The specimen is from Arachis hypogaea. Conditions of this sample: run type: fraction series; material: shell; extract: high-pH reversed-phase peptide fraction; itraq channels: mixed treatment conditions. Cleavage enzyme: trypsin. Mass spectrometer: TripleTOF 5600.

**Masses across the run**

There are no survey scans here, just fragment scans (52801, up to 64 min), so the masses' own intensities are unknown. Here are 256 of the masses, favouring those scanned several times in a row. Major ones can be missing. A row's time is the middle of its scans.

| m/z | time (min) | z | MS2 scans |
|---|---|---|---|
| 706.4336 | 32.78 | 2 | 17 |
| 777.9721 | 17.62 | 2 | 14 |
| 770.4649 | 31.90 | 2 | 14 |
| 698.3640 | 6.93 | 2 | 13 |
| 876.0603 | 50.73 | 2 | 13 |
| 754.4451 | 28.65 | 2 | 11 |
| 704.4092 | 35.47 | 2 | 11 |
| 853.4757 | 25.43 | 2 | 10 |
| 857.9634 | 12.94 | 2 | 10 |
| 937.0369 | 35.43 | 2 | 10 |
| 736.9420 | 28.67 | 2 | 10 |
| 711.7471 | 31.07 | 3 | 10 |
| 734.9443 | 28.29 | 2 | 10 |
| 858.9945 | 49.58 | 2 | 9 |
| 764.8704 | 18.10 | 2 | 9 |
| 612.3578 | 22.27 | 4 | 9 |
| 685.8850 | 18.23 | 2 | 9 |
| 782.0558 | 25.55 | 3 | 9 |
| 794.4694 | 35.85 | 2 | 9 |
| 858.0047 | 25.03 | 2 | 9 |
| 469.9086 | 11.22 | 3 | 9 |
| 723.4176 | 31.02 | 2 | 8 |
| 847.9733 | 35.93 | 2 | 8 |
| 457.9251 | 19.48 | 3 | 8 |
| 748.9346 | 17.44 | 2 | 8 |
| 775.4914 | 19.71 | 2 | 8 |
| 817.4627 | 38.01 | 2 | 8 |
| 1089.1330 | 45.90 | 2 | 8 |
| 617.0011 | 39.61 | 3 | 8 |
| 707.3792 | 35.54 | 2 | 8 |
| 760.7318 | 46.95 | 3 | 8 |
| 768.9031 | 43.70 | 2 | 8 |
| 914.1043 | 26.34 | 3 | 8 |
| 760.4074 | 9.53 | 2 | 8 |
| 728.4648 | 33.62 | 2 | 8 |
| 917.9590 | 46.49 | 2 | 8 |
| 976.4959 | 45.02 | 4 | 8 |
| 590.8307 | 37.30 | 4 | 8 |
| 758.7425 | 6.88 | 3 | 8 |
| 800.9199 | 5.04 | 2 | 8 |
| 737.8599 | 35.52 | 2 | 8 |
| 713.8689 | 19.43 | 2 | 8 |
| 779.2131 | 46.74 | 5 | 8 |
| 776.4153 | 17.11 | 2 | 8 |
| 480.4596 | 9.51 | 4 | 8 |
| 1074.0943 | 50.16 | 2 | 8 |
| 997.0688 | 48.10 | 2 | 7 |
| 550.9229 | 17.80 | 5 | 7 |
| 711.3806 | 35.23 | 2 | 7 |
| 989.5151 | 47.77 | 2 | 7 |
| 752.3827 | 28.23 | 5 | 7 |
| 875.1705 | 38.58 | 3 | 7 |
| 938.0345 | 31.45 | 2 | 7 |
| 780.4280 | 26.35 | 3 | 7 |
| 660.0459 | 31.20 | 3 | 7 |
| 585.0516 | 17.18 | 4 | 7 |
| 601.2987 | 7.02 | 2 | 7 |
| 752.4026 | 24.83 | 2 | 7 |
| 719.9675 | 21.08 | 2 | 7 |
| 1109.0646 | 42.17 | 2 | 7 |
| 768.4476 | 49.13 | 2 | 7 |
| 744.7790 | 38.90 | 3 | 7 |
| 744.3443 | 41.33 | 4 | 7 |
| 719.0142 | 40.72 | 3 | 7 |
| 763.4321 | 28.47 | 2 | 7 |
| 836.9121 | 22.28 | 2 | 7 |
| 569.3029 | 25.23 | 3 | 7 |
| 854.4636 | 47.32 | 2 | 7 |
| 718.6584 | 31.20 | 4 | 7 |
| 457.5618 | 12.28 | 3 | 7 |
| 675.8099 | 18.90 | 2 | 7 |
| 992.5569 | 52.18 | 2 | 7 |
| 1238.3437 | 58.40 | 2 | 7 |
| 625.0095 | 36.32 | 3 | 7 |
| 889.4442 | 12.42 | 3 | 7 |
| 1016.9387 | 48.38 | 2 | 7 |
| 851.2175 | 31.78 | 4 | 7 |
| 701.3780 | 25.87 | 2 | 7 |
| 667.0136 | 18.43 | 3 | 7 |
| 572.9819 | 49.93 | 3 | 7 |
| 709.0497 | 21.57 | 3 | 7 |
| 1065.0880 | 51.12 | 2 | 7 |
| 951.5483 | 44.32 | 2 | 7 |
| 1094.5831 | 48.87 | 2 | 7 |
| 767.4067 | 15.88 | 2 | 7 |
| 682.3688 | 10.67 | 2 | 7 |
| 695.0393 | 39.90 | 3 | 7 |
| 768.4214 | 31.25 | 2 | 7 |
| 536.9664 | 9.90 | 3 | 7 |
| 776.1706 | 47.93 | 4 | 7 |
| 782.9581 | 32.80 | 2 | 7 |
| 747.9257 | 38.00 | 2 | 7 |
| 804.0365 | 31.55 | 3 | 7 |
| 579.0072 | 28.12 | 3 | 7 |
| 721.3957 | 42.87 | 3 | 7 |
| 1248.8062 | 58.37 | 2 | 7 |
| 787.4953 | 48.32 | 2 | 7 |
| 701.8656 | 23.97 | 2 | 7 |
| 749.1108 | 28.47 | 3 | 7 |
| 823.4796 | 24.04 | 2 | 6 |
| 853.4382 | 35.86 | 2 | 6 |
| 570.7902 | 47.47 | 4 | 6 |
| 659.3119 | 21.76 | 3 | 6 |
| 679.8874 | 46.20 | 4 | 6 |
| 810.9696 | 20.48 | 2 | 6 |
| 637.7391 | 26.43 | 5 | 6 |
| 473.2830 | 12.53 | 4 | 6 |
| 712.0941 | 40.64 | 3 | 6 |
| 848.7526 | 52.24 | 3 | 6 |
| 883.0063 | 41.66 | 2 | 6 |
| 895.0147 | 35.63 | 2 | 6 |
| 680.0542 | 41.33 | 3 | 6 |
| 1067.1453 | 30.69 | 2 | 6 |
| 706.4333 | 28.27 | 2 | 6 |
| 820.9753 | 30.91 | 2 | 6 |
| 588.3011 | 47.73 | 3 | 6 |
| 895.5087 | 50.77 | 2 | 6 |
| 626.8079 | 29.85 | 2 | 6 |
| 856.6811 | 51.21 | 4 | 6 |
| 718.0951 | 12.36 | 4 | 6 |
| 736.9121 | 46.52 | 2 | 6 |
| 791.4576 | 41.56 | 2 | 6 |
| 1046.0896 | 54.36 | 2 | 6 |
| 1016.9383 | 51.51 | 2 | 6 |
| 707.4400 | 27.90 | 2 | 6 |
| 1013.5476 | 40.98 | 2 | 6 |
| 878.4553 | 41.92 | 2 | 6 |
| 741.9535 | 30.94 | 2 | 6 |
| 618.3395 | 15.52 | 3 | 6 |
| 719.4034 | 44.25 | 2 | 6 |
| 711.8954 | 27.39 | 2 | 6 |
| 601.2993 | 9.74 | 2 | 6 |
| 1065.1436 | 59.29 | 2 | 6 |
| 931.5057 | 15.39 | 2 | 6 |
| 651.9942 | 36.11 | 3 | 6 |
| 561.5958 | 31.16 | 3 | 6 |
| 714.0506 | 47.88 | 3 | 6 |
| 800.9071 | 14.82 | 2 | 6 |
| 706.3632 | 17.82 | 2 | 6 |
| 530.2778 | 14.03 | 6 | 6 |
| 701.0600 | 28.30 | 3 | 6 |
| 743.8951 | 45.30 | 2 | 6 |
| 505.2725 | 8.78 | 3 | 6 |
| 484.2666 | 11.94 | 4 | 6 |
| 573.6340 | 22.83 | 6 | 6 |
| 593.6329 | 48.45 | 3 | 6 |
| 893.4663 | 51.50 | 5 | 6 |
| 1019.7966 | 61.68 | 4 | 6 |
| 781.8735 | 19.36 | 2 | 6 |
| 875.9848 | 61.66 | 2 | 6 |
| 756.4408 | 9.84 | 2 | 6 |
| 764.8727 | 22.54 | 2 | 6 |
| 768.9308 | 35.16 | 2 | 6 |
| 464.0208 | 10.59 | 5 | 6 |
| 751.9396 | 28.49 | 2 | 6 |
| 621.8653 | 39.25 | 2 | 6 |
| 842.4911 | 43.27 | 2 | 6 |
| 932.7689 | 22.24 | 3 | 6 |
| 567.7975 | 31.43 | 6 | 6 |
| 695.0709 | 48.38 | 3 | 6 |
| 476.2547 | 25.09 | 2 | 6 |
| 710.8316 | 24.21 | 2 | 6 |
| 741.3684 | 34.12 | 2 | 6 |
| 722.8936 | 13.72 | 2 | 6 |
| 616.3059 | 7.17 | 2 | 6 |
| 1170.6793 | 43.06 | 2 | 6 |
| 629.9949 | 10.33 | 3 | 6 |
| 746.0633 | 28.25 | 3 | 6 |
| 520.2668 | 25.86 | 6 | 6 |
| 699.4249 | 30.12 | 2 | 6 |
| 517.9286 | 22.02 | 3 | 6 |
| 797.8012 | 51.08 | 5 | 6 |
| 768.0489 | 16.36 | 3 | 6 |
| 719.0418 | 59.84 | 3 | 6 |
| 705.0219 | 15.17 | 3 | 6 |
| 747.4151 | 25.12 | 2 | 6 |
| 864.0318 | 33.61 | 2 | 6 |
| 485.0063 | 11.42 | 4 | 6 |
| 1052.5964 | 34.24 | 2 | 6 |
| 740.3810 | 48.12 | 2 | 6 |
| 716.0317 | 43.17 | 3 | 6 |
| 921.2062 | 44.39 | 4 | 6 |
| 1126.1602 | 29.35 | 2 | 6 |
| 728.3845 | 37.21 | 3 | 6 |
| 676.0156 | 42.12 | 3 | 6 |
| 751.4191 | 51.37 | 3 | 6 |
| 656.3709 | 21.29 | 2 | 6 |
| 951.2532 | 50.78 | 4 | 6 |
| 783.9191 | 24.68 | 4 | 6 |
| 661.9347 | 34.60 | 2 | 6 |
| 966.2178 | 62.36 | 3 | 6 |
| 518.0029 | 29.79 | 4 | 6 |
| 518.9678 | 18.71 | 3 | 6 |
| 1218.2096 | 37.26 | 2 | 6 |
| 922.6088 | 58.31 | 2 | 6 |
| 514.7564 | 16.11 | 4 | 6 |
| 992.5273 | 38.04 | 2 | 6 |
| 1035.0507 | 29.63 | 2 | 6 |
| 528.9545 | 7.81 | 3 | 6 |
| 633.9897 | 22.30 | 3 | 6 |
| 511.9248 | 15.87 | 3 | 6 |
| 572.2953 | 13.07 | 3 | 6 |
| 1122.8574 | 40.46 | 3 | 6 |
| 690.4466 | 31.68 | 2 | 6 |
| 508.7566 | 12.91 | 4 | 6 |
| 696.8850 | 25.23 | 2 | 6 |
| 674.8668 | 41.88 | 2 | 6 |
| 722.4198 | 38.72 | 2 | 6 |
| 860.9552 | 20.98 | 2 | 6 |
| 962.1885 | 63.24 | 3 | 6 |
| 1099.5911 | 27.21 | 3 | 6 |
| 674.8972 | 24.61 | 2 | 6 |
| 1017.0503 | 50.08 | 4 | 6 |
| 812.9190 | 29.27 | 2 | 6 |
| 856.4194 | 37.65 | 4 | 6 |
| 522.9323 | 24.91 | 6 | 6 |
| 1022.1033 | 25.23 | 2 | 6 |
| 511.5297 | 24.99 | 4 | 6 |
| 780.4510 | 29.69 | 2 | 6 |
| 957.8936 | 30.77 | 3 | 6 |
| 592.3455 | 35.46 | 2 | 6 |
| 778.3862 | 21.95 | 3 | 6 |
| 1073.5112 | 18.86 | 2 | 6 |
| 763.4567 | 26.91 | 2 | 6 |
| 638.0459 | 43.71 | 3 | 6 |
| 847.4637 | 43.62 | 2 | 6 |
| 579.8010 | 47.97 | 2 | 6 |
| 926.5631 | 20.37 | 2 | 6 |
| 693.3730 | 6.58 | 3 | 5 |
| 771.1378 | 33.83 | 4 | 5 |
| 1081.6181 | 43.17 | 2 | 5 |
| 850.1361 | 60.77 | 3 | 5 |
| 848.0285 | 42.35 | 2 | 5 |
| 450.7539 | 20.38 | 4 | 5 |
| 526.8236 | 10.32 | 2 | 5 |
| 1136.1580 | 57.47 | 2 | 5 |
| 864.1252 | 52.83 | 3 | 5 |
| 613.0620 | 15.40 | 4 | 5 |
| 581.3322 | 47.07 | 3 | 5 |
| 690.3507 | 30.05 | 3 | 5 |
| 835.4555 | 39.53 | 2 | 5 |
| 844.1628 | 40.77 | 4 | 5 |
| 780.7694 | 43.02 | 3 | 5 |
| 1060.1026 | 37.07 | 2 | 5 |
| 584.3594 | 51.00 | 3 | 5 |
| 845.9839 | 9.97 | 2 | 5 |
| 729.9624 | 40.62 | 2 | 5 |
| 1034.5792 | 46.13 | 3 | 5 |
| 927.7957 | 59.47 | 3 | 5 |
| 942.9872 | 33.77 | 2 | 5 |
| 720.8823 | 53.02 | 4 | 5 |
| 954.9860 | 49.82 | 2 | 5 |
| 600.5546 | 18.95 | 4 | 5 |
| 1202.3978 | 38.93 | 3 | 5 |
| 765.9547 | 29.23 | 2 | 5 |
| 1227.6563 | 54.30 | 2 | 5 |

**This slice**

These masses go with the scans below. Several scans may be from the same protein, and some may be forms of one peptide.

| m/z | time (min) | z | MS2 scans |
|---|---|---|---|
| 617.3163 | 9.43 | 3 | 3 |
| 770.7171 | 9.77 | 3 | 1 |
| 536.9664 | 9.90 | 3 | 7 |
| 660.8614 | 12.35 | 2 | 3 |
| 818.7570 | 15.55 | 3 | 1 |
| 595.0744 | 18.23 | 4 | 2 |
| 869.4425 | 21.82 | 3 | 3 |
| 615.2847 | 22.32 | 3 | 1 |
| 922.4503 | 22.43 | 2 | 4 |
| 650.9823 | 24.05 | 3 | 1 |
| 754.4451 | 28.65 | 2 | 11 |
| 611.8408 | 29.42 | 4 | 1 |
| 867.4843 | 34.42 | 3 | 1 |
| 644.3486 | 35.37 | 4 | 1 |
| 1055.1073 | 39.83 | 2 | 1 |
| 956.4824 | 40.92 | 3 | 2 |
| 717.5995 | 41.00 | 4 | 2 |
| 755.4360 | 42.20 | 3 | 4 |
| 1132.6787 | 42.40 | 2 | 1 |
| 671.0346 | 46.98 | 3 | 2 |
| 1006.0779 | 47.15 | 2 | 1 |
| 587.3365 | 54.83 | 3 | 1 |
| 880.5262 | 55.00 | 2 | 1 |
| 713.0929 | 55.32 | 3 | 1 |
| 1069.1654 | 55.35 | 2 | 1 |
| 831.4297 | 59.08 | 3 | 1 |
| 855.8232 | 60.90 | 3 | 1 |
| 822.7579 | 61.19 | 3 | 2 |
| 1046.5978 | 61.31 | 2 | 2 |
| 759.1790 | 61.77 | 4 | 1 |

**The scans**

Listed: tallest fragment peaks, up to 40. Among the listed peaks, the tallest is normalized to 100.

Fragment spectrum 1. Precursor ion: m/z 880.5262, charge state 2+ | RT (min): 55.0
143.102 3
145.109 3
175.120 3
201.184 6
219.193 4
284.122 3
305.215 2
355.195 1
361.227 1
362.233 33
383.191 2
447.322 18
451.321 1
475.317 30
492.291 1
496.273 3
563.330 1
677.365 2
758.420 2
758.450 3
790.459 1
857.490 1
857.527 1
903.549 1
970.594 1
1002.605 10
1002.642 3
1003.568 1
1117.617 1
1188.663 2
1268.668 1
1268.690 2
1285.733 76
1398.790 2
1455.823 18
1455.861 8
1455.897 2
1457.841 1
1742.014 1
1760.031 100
Likeliest peptide: [+304.2054]-GIPADVLINAFGLR
Probability: 99%
Lower-ranked matches: none in contention
Peak identities:
ion	m/z
y_1	175.120
int. PAD	284.122
b_1	362.233
int. PADV	383.191
a_2	447.322
b_2	475.317
y_4	492.291
int. PADVL	496.273
y_5	563.330
y_6	677.365
b_5	758.450
y_7	790.459
b_6	857.490
y_8	903.549
b_7	970.594
y_9	1002.605
y_10	1117.617
y_11	1188.663
y_12-NH3	1268.690
y_12	1285.733
y_13	1398.790
b_12-NH3	1455.823
prec	1760.031

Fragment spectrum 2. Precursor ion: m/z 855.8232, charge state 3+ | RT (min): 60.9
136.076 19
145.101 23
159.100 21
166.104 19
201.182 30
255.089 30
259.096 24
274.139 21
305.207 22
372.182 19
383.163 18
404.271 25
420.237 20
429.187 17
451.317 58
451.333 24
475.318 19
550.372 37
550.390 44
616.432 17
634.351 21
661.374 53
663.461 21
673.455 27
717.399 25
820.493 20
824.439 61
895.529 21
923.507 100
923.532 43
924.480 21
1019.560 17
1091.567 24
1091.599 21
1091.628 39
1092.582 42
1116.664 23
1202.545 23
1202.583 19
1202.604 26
Likeliest peptide: [+304.2054]-QLDYVPAPIMVLEEIVK[+304.2054]
Probability: 90%
Lower-ranked matches: none in contention
Peak identities:
ion	m/z
Y immonium	136.076
y_1	451.317
y_2	550.390
b_3	661.374
y_3	663.461
b_4	824.439
b_5	923.507
b_7	1091.599
y_7-NH3	1116.664

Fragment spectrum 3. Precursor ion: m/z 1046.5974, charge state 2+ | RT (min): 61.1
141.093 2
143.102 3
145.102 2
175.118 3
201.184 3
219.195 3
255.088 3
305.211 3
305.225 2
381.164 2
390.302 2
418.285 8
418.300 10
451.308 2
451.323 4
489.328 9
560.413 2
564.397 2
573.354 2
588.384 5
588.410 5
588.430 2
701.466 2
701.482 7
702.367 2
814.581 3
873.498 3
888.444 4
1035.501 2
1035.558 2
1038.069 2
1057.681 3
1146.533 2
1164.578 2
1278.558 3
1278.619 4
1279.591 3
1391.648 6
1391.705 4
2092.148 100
Likeliest peptide: [+304.2054]-IAVILNEFGEEIGVER
Probability: 99%
Lower-ranked matches: none in contention
Peak identities:
ion	m/z
y_1	175.118
intact tag	305.211
a_1	390.302
b_1	418.300
b_2	489.328
a_3	560.413
b_3	588.410
b_4	701.482
y_6	702.367
b_5	814.581
y_8	888.444
y_9	1035.501
prec-NH3++	1038.069
y_10-H2O	1146.533
y_11	1278.619
y_12	1391.705

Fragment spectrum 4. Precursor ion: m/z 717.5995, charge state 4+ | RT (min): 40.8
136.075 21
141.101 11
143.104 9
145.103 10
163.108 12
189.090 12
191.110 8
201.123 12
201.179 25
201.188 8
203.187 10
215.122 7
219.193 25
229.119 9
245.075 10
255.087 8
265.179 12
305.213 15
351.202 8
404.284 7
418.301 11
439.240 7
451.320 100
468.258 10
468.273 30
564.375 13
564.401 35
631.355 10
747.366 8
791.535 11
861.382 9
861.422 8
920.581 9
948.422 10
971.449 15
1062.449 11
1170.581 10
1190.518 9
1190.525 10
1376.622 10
Likeliest peptide: [+304.2054]-YYDDSNQADIDEDVENLIK[+304.2054]
Probability: 99%
Lower-ranked matches: none in contention
Peak identities:
ion	m/z
Y immonium	136.075
int. DI-CO	201.123
int. DI	229.119
int. DE	245.075
intact tag	305.213
y_1	451.320
b_1	468.273
y_2	564.401
y_4	791.535
b_4	861.382
y_5	920.581
b_5	948.422
b_6	1062.449
b_7	1190.525

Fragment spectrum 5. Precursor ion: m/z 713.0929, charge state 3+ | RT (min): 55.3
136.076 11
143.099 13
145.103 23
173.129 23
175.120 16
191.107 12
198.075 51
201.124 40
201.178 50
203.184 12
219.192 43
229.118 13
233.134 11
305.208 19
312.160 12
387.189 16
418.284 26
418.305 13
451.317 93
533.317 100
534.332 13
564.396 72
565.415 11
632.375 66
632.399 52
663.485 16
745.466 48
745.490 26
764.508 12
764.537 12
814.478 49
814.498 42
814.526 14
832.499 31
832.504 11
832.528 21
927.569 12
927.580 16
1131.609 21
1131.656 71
Likeliest peptide: [+304.2054]-LDVISIADLETVIK[+304.2054]
Probability: 99%
Lower-ranked matches: none in contention
Peak identities:
ion	m/z
int. IS-CO	173.129
int. IS	201.124
int. DL	229.118
int. SIAD	387.189
b_1	418.305
y_1	451.317
b_2	533.317
y_2	564.396
b_3	632.399
b_4	745.466
y_4	764.508
b_5-H2O	814.498
b_5	832.504
b_6-H2O	927.580
b_8	1131.656

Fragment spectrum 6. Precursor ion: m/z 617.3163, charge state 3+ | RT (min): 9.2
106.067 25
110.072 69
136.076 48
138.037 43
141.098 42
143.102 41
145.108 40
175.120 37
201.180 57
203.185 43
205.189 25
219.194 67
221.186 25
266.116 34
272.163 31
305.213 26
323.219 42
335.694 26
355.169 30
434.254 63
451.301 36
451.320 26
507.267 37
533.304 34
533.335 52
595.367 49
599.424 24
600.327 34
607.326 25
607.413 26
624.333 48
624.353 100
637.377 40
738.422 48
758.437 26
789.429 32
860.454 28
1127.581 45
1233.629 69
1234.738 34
Likeliest peptide: [+304.2054]-EVHVEDNVPAPSPR
Probability: 90%
Lower-ranked matches: none in contention
Peak identities:
ion	m/z
H immonium	110.072
y_1	175.120
intact tag	305.213
b_3++	335.694
b_1	434.254
b_6++	507.267
b_2	533.335
y_6-NH3	607.326
y_6	624.353
b_7	1127.581

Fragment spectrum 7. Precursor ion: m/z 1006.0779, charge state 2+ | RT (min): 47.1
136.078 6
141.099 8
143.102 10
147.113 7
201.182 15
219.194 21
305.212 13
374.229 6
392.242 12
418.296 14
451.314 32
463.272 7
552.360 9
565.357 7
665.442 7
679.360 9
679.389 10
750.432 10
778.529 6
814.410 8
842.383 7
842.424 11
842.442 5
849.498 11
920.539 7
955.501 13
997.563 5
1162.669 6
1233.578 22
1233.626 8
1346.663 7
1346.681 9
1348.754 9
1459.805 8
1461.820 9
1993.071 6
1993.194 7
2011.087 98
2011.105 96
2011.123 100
Likeliest peptide: [+304.2054]-SASEYLYDILTK[+304.2054]
Probability: 99%
Lower-ranked matches: none in contention
Peak identities:
ion	m/z
Y immonium	136.078
intact tag	305.212
b_1	392.242
y_1	451.314
b_2	463.272
y_2	552.360
y_3	665.442
b_4	679.360
y_4	778.529
b_5	842.424
b_6	955.501
prec-NH3++	997.563
b_8	1233.578
b_9	1346.681
y_9	1461.820
prec	2011.105

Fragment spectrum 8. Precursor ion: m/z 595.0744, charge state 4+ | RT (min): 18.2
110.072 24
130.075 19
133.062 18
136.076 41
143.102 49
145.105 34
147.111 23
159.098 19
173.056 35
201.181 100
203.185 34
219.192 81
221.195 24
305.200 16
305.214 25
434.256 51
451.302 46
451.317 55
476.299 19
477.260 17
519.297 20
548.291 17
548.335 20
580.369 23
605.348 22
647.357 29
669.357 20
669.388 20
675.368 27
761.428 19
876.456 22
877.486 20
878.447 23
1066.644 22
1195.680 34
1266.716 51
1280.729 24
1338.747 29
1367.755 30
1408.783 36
Likeliest peptide: [+304.2054]-AK[+304.2054]EEEAAAIEFEK[+304.2054]
Probability: 99%
Lower-ranked matches: none in contention
Peak identities:
ion	m/z
intact tag	305.214
y_1	451.317
y_2	580.369
y_9-H2O++	647.357
b_7++	669.388
b_9++	761.428
b_4	1066.644
b_5	1195.680
b_6	1266.716
b_8	1408.783

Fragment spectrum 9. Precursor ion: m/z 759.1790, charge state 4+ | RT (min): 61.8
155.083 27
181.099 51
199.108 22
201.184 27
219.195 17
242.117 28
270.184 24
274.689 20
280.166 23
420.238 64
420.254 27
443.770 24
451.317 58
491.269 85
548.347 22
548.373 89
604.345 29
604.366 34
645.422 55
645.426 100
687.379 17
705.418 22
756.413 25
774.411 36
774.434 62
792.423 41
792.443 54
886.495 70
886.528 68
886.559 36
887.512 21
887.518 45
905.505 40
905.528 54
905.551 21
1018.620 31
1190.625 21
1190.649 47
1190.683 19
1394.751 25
Likeliest peptide: [+304.2054]-DALTSLLGDFGVLMIPTVPGSPPK[+304.2054]
Probability: 99%
Lower-ranked matches: none in contention
Peak identities:
ion	m/z
int. PG	155.083
int. PT-H2O	181.099
int. PT	199.108
int. GVL	270.184
y_2++	274.689
b_1	420.238
y_6++	443.770
y_1	451.317
b_2	491.269
y_2	548.373
b_3	604.366
y_3	645.422
b_4	705.418
b_5-H2O	774.434
b_5	792.443
y_6	886.528
b_6-H2O	887.512
b_6	905.528
b_7	1018.620
b_9	1190.649
b_11	1394.751

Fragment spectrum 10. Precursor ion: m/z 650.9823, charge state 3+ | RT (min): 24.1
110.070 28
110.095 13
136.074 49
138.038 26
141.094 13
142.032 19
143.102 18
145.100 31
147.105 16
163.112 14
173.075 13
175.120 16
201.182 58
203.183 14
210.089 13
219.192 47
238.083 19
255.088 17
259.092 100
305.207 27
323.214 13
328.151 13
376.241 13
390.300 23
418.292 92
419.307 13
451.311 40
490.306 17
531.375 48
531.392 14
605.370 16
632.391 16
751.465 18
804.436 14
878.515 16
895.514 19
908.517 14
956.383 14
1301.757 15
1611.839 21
Likeliest peptide: not identified

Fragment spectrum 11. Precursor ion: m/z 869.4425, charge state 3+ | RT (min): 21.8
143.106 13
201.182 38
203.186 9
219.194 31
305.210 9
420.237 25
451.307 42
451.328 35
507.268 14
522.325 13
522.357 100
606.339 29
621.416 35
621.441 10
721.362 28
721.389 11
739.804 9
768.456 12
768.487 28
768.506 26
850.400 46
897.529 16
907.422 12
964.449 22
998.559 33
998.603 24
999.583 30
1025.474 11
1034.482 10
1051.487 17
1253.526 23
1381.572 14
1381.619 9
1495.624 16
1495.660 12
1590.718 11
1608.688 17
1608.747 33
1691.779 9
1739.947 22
Likeliest peptide: [+304.2054]-DSVDEGGSSDQNITEFVAK[+304.2054]
Probability: 99%
Lower-ranked matches: none in contention
Peak identities:
ion	m/z
intact tag	305.210
b_1	420.237
y_1	451.307
b_2	507.268
y_2	522.357
b_3	606.339
y_3	621.416
b_4	721.362
y_4	768.487
b_5	850.400
y_5	897.529
b_6	907.422
b_7	964.449
y_6	998.559
b_8	1051.487
b_10	1253.526
b_11	1381.619
b_12	1495.660
b_13-H2O	1590.718
b_13	1608.747
b_14-H2O	1691.779

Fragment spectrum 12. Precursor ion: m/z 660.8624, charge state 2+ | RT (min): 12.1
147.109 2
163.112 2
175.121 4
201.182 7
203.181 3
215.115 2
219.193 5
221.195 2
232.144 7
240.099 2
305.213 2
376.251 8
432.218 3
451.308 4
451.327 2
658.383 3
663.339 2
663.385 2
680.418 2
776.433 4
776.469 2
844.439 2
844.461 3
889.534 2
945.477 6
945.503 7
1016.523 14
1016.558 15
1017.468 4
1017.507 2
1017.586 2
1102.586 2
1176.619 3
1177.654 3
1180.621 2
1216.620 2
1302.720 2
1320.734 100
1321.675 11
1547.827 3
Likeliest peptide: [+304.2054]-ATGELIAEGR
Probability: 99%
Lower-ranked matches: none in contention
Peak identities:
ion	m/z
y_1	175.121
y_2-NH3	215.115
y_2	232.144
intact tag	305.213
b_1	376.251
y_4	432.218
y_6	658.383
b_5	776.433
y_8	844.461
b_6	889.534
y_9	945.503

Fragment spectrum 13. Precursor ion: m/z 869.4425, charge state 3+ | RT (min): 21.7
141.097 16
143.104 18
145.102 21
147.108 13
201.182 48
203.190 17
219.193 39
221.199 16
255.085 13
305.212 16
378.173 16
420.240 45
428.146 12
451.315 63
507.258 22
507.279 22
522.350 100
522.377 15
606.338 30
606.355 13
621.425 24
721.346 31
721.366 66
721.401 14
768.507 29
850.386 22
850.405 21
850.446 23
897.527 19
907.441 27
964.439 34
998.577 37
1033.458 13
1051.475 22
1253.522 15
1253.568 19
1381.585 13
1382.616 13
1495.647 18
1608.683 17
The same precursor as scan 11 and at about the same time. Shared peaks include that scan's b_8, b_10, b_12, y_1, y_2, y_3, y_5 and y_6.
Likeliest peptide: [+304.2054]-DSVDEGGSSDQNITEFVAK[+304.2054]
Probability: 99%
Lower-ranked matches: none in contention
Peak identities:
ion	m/z
intact tag	305.212
b_1	420.240
y_1	451.315
b_2	507.279
y_2	522.350
b_3	606.338
y_3	621.425
b_4	721.366
y_4	768.507
b_5	850.405
y_13++	850.446
y_5	897.527
b_6	907.441
b_7	964.439
y_6	998.577
b_8-H2O	1033.458
b_8	1051.475
b_10	1253.522
b_11	1381.585
b_12	1495.647

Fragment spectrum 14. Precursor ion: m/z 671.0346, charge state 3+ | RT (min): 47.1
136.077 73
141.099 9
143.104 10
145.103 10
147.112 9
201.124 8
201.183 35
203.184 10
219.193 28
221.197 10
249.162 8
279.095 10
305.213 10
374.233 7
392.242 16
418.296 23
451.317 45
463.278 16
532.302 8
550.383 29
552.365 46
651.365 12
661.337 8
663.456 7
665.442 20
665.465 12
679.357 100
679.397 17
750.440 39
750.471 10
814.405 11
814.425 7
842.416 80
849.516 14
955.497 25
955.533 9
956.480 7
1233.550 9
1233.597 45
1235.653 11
The same neutral mass as scan 7, at another charge and at about the same time. Shared peaks include that scan's b_2, b_4, b_5, b_6, b_8, y_1, y_2 and y_3.
Likeliest peptide: [+304.2054]-SASEYLYDILTK[+304.2054]
Probability: 99%
Lower-ranked matches: none in contention
Peak identities:
ion	m/z
Y immonium	136.077
int. YD	279.095
intact tag	305.213
b_1	392.242
y_1	451.317
b_2	463.278
b_3-H2O	532.302
y_2	552.365
b_4-H2O	661.337
y_3	665.442
b_4	679.357
a_5	814.425
b_5	842.416
b_6	955.497
b_8	1233.597

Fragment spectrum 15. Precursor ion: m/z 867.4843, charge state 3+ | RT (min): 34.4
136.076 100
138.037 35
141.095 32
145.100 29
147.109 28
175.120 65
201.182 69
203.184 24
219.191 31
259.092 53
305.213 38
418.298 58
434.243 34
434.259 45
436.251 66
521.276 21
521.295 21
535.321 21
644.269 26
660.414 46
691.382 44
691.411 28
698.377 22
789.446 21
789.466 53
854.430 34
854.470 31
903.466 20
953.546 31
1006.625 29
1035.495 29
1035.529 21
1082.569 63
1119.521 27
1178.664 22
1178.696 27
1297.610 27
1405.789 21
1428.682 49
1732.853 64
Likeliest peptide: [+304.2054]-ESLGYVEINLGDVVSNK[+304.2054]R
Probability: 99%
Lower-ranked matches: none in contention
Peak identities:
ion	m/z
Y immonium	136.076
y_1	175.120
intact tag	305.213
b_1	434.259
b_2	521.295
b_4	691.382
b_5	854.470
y_6	1006.625
b_7	1082.569
y_8	1178.664
y_10	1405.789

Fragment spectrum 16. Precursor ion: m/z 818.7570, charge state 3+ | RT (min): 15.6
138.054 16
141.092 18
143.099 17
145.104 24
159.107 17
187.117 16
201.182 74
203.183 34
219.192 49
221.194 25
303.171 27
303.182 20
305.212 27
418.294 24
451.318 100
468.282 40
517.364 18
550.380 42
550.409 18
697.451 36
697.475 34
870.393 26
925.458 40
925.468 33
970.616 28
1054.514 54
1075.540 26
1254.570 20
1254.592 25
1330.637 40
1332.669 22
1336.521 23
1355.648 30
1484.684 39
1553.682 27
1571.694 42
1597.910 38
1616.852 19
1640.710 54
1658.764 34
Likeliest peptide: [+304.2054]-YGREDEAETESSVFVK[+304.2054]
Probability: 99%
Lower-ranked matches: none in contention
Peak identities:
ion	m/z
intact tag	305.212
y_1	451.318
b_1	468.282
y_2	550.380
y_3	697.451
b_13-H2O++	870.393
b_5	925.468
b_6	1054.514
b_8	1254.592
b_9	1355.648
b_10	1484.684
b_11-H2O	1553.682
b_11	1571.694
b_12-H2O	1640.710
b_12	1658.764

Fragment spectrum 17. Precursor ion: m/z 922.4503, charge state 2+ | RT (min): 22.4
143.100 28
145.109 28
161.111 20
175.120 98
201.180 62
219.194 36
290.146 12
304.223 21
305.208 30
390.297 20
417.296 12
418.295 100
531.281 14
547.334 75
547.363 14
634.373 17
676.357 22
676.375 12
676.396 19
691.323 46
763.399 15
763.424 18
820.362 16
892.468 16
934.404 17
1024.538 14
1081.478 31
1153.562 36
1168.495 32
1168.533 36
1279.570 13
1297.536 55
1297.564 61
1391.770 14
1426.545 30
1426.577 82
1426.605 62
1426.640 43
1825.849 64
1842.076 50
Likeliest peptide: [+304.2054]-LEESFNEC[+57.0215]QLDR
Probability: 99%
Lower-ranked matches: none in contention
Peak identities:
ion	m/z
y_1	175.120
y_2	290.146
a_1	390.297
b_1	418.295
y_4	531.281
b_2	547.334
b_3	676.375
y_5	691.323
b_4	763.424
y_6	820.362
b_5-H2O	892.468
y_7	934.404
b_6	1024.538
y_8	1081.478
b_7	1153.562
y_9	1168.495
y_10	1297.536
y_11	1426.577

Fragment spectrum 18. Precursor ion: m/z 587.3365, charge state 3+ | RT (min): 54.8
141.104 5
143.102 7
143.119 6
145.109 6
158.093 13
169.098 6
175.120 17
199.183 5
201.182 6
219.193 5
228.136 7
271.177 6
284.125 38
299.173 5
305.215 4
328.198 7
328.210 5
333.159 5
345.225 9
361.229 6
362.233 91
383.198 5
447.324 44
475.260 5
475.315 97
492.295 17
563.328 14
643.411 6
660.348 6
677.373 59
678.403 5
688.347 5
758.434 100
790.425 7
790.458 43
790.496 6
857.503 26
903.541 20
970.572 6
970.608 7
Same neutral mass as scan 1, at another charge and at about the same time. Recurring here: scan 1's b_6, b_7, y_1, y_4, y_5, y_6, y_7 and y_8.
Likeliest peptide: [+304.2054]-GIPADVLINAFGLR
Probability: 99%
Lower-ranked matches: none in contention
Peak identities:
ion	m/z
int. PA-CO	141.104
y_1-NH3	158.093
int. PA	169.098
y_1	175.120
int. IN	228.136
y_2-NH3	271.177
int. PAD	284.125
int. INA	299.173
intact tag	305.215
y_3-NH3	328.198
y_3	345.225
b_1	362.233
a_2	447.324
y_4-NH3	475.260
b_2	475.315
y_4	492.295
y_5	563.328
b_4	643.411
y_6-NH3	660.348
y_6	677.373
b_5	758.434
y_7	790.458
b_6	857.503
y_8	903.541
b_7	970.572

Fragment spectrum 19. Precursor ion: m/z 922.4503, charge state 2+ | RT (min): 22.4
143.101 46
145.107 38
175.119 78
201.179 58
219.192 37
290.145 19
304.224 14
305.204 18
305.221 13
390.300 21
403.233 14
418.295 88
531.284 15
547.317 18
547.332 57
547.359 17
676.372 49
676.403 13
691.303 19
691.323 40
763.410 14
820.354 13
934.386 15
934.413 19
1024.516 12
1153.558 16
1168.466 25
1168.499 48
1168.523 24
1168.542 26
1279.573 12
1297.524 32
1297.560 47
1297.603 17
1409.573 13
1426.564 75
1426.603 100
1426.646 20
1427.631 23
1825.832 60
The same precursor as scan 17 and at about the same time. Shared peaks include that scan's y_2, y_4, y_5, y_6, y_7, y_9, y_10 and y_11.
Likeliest peptide: [+304.2054]-LEESFNEC[+57.0215]QLDR
Probability: 99%
Lower-ranked matches: none in contention
Peak identities:
ion	m/z
y_1	175.119
y_2	290.145
a_1	390.300
y_3	403.233
b_1	418.295
y_4	531.284
b_2	547.332
b_3	676.372
y_5	691.323
b_4	763.410
y_6	820.354
y_7	934.413
b_6	1024.516
b_7	1153.558
y_9	1168.499
y_10	1297.560
y_11-NH3	1409.573
y_11	1426.603

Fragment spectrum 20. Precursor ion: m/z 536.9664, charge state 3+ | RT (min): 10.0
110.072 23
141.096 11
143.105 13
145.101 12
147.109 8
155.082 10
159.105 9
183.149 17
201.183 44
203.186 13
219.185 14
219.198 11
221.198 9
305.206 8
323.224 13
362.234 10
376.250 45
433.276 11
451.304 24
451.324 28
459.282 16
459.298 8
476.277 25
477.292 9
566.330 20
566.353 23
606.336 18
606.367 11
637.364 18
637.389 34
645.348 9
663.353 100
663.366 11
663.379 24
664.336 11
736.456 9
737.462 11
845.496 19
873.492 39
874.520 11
Likeliest peptide: none found

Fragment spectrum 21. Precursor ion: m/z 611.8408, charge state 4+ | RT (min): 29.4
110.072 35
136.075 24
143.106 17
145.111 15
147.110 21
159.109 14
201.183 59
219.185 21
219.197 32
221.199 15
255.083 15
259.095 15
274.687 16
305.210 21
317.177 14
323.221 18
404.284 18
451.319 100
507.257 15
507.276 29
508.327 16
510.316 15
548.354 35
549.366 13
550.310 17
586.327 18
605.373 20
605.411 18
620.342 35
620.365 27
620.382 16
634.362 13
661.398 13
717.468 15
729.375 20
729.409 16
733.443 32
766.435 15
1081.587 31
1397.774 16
Likeliest peptide: [+304.2054]-ATHDVLSAAVEGGTLLGPK[+304.2054]
Probability: 60%
Lower-ranked matches: other (confidence 40%)
Peak identities:
ion	m/z
H immonium	110.072
y_2++	274.687
y_1	451.319
b_8++	550.310
b_4	729.375
b_8-H2O	1081.587

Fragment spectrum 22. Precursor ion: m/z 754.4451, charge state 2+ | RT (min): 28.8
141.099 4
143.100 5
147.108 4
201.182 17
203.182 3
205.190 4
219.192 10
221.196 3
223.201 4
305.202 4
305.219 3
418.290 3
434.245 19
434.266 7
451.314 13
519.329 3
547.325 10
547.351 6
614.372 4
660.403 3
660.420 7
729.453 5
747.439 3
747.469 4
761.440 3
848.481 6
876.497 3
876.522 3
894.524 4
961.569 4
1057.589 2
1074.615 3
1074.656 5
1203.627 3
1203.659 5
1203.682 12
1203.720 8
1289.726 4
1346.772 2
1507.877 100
Likeliest peptide: [+304.2054]-ELLSFYK[+304.2054]
Probability: 99%
Lower-ranked matches: none in contention
Peak identities:
ion	m/z
y_1	451.314
y_2	614.372
b_3	660.420
b_4-H2O	729.453
b_4	747.469
y_3	761.440
y_4	848.481
b_5-H2O	876.522
b_5	894.524
y_5	961.569
b_6	1057.589
y_6	1074.656

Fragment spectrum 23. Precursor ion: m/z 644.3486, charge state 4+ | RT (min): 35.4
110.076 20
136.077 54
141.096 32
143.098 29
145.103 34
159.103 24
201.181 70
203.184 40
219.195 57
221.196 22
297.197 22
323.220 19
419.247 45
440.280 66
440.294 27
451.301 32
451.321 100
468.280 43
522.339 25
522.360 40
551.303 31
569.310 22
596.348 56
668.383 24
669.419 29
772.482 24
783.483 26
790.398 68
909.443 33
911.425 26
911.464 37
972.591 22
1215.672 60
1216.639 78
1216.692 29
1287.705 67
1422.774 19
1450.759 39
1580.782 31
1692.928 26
Likeliest peptide: [+304.2054]-NLEVLELDFESNNAAC[+57.0215]K[+304.2054]
Probability: 20%
Lower-ranked matches: [+304.2054]-YLSDNNHGRTEFERVK[+304.2054] isolated at M+1 (confidence 10%); other (confidence 70%)
More than one peptide fits the precursor and some of the fragments.
Peak identities, taking the likeliest candidate:
ion	m/z
b_1	419.247
y_1	451.321

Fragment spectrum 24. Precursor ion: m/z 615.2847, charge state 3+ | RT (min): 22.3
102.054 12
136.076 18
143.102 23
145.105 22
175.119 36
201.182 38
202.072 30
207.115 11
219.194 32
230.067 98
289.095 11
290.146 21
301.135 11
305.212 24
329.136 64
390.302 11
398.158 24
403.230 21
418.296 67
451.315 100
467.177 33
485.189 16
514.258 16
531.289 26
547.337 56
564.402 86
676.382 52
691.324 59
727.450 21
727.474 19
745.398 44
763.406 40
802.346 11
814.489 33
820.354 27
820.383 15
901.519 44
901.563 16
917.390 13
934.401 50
Same neutral mass as scan 17, in a different charge state and at about the same time. The peaks in common include scan 17's b_3, b_4, y_1, y_2, y_4, y_5, y_6 and y_7.
Likeliest peptide: [+304.2054]-LEESFNEC[+57.0215]QLDR
Probability: 99%
Lower-ranked matches: none in contention
Peak identities:
ion	m/z
E immonium	102.054
y_1	175.119
int. C[+57.0215]Q	289.095
y_2	290.146
intact tag	305.212
a_1	390.302
y_3	403.230
b_1	418.296
y_4-NH3	514.258
y_4	531.289
b_2	547.337
b_3	676.382
y_5	691.324
b_4-H2O	745.398
b_4	763.406
y_6-H2O	802.346
y_6	820.354
y_7-NH3	917.390
y_7	934.401

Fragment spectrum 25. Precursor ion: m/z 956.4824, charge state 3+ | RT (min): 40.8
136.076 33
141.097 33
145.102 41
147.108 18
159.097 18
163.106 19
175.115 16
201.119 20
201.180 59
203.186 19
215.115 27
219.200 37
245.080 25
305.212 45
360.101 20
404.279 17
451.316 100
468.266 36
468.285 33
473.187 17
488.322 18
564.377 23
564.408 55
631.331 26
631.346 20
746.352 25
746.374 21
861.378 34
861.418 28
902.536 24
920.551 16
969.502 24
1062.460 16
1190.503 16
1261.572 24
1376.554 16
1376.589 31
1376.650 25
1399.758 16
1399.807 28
Same neutral mass as scan 4, at another charge and at about the same time. Shared peaks include scan 4's b_1, b_4, b_6, y_1 and y_2.
Likeliest peptide: [+304.2054]-YYDDSNQADIDEDVENLIK[+304.2054]
Probability: 99%
Lower-ranked matches: none in contention
Peak identities:
ion	m/z
Y immonium	136.076
intact tag	305.212
y_1	451.316
b_1	468.285
int. DIDE	473.187
y_2	564.408
b_2	631.346
b_3	746.374
b_4	861.378
b_6	1062.460
b_8	1261.572
b_9	1376.589

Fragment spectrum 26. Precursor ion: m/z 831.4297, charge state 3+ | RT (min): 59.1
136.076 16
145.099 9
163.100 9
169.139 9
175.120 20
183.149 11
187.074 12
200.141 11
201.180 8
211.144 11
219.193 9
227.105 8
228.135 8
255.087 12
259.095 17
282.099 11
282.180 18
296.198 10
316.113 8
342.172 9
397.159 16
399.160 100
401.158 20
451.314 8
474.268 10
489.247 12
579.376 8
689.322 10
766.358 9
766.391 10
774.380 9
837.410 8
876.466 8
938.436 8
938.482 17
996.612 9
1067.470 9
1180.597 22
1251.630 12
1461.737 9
Likeliest peptide: NLNFAEAASLPLAIETAYEGLER
Probability: 99%
Lower-ranked matches: none in contention
Peak identities:
ion	m/z
Y immonium	136.076
y_1	175.120
a_2	200.141
b_2	228.135
int. PLA	282.180
b_3	342.172
y_4	474.268
b_4	489.247
b_6	689.322
y_6	766.358
y_7	837.410
y_10	1180.597
y_11	1251.630
y_13	1461.737

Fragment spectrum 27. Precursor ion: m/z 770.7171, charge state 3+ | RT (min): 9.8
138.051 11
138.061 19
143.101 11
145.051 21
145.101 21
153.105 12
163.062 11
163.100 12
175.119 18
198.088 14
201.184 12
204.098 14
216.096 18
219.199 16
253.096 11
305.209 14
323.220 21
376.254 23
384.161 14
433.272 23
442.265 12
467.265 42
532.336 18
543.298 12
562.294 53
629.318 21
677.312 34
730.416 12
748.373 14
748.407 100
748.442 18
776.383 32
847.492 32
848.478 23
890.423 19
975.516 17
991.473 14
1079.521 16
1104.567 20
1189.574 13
Likeliest peptide: [+304.2054]-AGVTDVAGEQSTNVDGGTATR
Probability: 99%
Lower-ranked matches: none in contention
Peak identities:
ion	m/z
y_1	175.119
int. QS-H2O	198.088
int. QS	216.096
intact tag	305.209
b_1	376.254
b_2	433.272
b_3	532.336
y_6	562.294
y_7	677.312
b_5-H2O	730.416
b_5	748.407
y_8	776.383
b_6	847.492
y_9	890.423
b_8	975.516
y_10	991.473
b_9	1104.567

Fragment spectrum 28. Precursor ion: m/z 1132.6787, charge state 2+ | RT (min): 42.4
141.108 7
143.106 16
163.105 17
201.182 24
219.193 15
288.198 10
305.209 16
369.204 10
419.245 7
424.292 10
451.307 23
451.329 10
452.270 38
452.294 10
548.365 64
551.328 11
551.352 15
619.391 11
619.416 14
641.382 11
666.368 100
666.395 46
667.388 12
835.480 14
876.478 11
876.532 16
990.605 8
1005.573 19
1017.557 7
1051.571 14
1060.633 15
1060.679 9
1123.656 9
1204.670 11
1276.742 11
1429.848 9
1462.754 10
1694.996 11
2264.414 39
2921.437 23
Likeliest peptide: [+304.2054]-FVDPLLAAQGLSEAPK[+304.2054]
Probability: 90%
Lower-ranked matches: none in contention
Peak identities:
ion	m/z
intact tag	305.209
a_1	424.292
y_2	548.365
b_2	551.352
y_3	619.416
b_3	666.368
y_5	835.480
y_7	1005.573
b_7	1060.633
prec-H2O++	1123.656
y_9	1204.670
b_11	1429.848

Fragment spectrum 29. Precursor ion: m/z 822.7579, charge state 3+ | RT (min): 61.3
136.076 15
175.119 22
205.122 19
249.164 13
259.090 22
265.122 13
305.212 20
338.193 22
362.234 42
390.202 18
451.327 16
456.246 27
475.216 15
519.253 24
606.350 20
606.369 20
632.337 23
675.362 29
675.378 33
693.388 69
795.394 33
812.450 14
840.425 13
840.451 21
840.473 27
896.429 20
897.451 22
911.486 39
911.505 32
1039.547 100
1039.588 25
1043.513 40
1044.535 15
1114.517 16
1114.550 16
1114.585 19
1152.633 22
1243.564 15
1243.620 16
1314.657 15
Likeliest peptide: [+304.2054]-GPFSFAQLAEAFTYLETNR
Probability: 99%
Lower-ranked matches: none in contention
Peak identities:
ion	m/z
Y immonium	136.076
y_1	175.119
intact tag	305.212
b_1	362.234
y_3	390.202
y_4	519.253
b_3	606.350
y_5	632.337
b_4-H2O	675.378
b_4	693.388
y_6	795.394
b_5	840.451
b_6	911.486
b_7	1039.547
y_8	1043.513
y_9	1114.550
b_8	1152.633
y_11	1314.657

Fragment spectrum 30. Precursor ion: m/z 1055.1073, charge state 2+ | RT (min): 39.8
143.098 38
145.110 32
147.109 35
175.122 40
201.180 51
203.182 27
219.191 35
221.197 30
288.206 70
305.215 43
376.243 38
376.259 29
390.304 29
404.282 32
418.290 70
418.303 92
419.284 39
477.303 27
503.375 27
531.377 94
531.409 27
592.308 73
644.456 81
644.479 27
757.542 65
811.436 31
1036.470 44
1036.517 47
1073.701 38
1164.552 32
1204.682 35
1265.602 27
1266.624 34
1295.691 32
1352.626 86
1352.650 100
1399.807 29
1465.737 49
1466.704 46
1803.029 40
Likeliest peptide: [+304.2054]-LLIISTQPYTEEEIR
Probability: 99%
Lower-ranked matches: none in contention
Peak identities:
ion	m/z
y_1	175.122
y_2	288.206
intact tag	305.215
a_1	390.304
b_1	418.303
b_2	531.377
b_3	644.456
b_4	757.542
b_7	1073.701
y_9	1164.552
y_10	1265.602
y_11	1352.626
y_12	1465.737

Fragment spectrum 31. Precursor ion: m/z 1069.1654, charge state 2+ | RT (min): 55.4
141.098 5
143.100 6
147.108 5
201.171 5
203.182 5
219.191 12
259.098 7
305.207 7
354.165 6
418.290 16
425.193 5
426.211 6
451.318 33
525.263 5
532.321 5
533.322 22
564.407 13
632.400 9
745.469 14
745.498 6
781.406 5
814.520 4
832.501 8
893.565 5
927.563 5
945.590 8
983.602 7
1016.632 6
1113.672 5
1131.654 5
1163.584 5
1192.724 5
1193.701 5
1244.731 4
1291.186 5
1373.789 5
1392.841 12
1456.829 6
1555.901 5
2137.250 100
Same neutral mass as scan 5, in a different charge state and at about the same time. Recurring here: that scan's b_2, b_3, b_4, b_5, b_8, y_1 and y_2.
Likeliest peptide: [+304.2054]-LDVISIADLETVIK[+304.2054]
Probability: 99%
Lower-ranked matches: none in contention
Peak identities:
ion	m/z
b_1	418.290
y_1	451.318
b_2	533.322
y_2	564.407
b_3	632.400
b_4	745.469
b_5	832.501
y_5	893.565
b_6	945.590
b_7	1016.632
b_8	1131.654
y_8	1192.724
b_9	1244.731
b_10	1373.789
y_10	1392.841
b_11-H2O	1456.829
b_12-H2O	1555.901

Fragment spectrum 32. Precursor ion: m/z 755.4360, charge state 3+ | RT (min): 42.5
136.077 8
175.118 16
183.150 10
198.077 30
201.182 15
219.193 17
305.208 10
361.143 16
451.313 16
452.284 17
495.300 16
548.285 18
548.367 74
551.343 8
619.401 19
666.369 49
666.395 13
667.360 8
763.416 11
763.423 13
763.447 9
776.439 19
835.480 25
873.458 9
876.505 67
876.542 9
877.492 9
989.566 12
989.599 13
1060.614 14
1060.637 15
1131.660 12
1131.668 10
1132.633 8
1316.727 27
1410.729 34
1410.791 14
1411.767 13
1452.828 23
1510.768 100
Same neutral mass as scan 28, in a different charge state and at about the same time. Shared peaks include that scan's b_2, b_3, b_7, y_2, y_3 and y_5.
Likeliest peptide: [+304.2054]-FVDPLLAAQGLSEAPK[+304.2054]
Probability: 99%
Lower-ranked matches: none in contention
Peak identities:
ion	m/z
intact tag	305.208
y_1	451.313
b_1	452.284
y_2	548.367
b_2	551.343
y_3	619.401
b_3	666.369
b_4	763.423
y_5	835.480
b_5	876.505
b_6	989.599
b_7	1060.637
b_8	1131.668
b_10	1316.727

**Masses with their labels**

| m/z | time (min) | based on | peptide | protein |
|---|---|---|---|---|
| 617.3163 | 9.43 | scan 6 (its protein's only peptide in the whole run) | [+304.2054]-EVHVEDNVPAPSPR | DUF4110 domain-containing protein (A0A445DWQ7) (rests on one peptide) |
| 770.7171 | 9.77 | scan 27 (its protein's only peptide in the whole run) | [+304.2054]-AGVTDVAGEQSTNVDGGTATR | Uncharacterized protein (A0A444ZL28) (rests on one peptide) |
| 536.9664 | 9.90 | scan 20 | unlabelled | - |
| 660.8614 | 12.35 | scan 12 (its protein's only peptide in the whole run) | [+304.2054]-ATGELIAEGR | Acyl-coenzyme A thioesterase 13 (A0A444YAQ7) (rests on one peptide) |
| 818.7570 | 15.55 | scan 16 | [+304.2054]-YGREDEAETESSVFVK[+304.2054] | DNA replication licensing factor MCM3 (A0A445DM54) |
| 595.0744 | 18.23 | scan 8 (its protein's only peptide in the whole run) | [+304.2054]-AK[+304.2054]EEEAAAIEFEK[+304.2054] | DDRGK domain-containing protein 1 (A0A444Y5H7) (rests on one peptide) |
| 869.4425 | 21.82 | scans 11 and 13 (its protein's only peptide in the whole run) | [+304.2054]-DSVDEGGSSDQNITEFVAK[+304.2054] | Glycosyltransferase (A0A444XBR7) (rests on one peptide) |
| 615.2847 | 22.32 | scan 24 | [+304.2054]-LEESFNEC[+57.0215]QLDR | Cupin type-1 domain-containing protein (A0A445AEY9) |
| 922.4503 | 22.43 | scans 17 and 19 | [+304.2054]-LEESFNEC[+57.0215]QLDR | Cupin type-1 domain-containing protein (A0A445AEY9) |
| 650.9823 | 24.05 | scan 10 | unlabelled | - |
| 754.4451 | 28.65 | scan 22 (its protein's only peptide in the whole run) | [+304.2054]-ELLSFYK[+304.2054] | Elongation factor Tu (A0A444YGW9) (rests on one peptide) |
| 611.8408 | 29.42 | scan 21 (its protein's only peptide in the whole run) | [+304.2054]-ATHDVLSAAVEGGTLLGPK[+304.2054] (uncertain) | Pentacotripeptide-repeat region of PRORP domain-containing protein (A0A445AZ87), if the peptide is right (rests on one peptide) |
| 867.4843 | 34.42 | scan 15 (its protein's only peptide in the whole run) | [+304.2054]-ESLGYVEINLGDVVSNK[+304.2054]R | Synaptotagmin (A0A445E374) (rests on one peptide) |
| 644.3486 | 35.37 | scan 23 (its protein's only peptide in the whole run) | [+304.2054]-NLEVLELDFESNNAAC[+57.0215]K[+304.2054] (only a guess) | Leucine-rich repeat-containing N-terminal plant-type domain-containing protein (A0A445DDN4), if the peptide is right (rests on one peptide) |
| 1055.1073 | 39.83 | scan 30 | [+304.2054]-LLIISTQPYTEEEIR | RuvB-like helicase (A0A444YFM1) |
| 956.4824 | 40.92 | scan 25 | [+304.2054]-YYDDSNQADIDEDVENLIK[+304.2054] | cytokinin dehydrogenase (A0A445ENX5) |
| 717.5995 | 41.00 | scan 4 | [+304.2054]-YYDDSNQADIDEDVENLIK[+304.2054] | cytokinin dehydrogenase (A0A445ENX5) |
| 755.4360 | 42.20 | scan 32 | [+304.2054]-FVDPLLAAQGLSEAPK[+304.2054] | a variant or close relative of cytokinin dehydrogenase (A0A445ENX5) |
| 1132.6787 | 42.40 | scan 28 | [+304.2054]-FVDPLLAAQGLSEAPK[+304.2054] | a variant or close relative of cytokinin dehydrogenase (A0A445ENX5) |
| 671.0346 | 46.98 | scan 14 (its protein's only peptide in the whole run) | [+304.2054]-SASEYLYDILTK[+304.2054] | Signal recognition particle receptor subunit beta (A0A445CRQ0) (rests on one peptide) |
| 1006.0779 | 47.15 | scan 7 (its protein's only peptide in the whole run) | [+304.2054]-SASEYLYDILTK[+304.2054] | Signal recognition particle receptor subunit beta (A0A445CRQ0) (rests on one peptide) |
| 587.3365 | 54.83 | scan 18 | [+304.2054]-GIPADVLINAFGLR | Cupin type-1 domain-containing protein (A0A445AEY9) |
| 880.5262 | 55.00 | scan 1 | [+304.2054]-GIPADVLINAFGLR | Cupin type-1 domain-containing protein (A0A445AEY9) |
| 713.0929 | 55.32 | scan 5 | [+304.2054]-LDVISIADLETVIK[+304.2054] | DNA replication licensing factor MCM3 (A0A445DM54) |
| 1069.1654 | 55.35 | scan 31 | [+304.2054]-LDVISIADLETVIK[+304.2054] | DNA replication licensing factor MCM3 (A0A445DM54) |
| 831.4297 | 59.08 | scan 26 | NLNFAEAASLPLAIETAYEGLER | Enoyl reductase (ER) domain-containing protein (A0A445DPJ0) |
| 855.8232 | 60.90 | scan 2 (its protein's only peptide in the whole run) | [+304.2054]-QLDYVPAPIMVLEEIVK[+304.2054] | (S)-2-hydroxy-acid oxidase (A0A444WWT7) (rests on one peptide) |
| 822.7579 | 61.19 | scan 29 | [+304.2054]-GPFSFAQLAEAFTYLETNR | Enoyl reductase (ER) domain-containing protein (A0A445DPJ0) |
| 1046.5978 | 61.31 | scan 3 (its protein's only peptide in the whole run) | [+304.2054]-IAVILNEFGEEIGVER | CobW C-terminal domain-containing protein (A0A445D5J4) (rests on one peptide) |
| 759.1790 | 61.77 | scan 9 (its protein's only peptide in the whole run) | [+304.2054]-DALTSLLGDFGVLMIPTVPGSPPK[+304.2054] | Amidase (A0A444XLJ1) (rests on one peptide) |

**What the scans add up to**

- Scans 1, 17, 18, 19 and 24: 2 peptides of Cupin type-1 domain-containing protein (Ahy_B02g058604, A0A445AEY9). These scans cover residues 26-37 and 575-588 of its 620 residues.
- Scans 4, 25, 28 and 32: 2 peptides of cytokinin dehydrogenase (Ahy_A01g001621, A0A445ENX5) or of its close relatives.
- Scans 5, 16 and 31: 2 peptides of DNA replication licensing factor MCM3 (Ahy_A03g010419, A0A445DM54). These scans cover residues 518-533 and 728-741 of its 776 residues.
- Scans 26 and 29: 2 peptides of Enoyl reductase (ER) domain-containing protein (Ahy_A03g011091, A0A445DPJ0). These scans cover residues 198-220 and 356-374 of its 385 residues.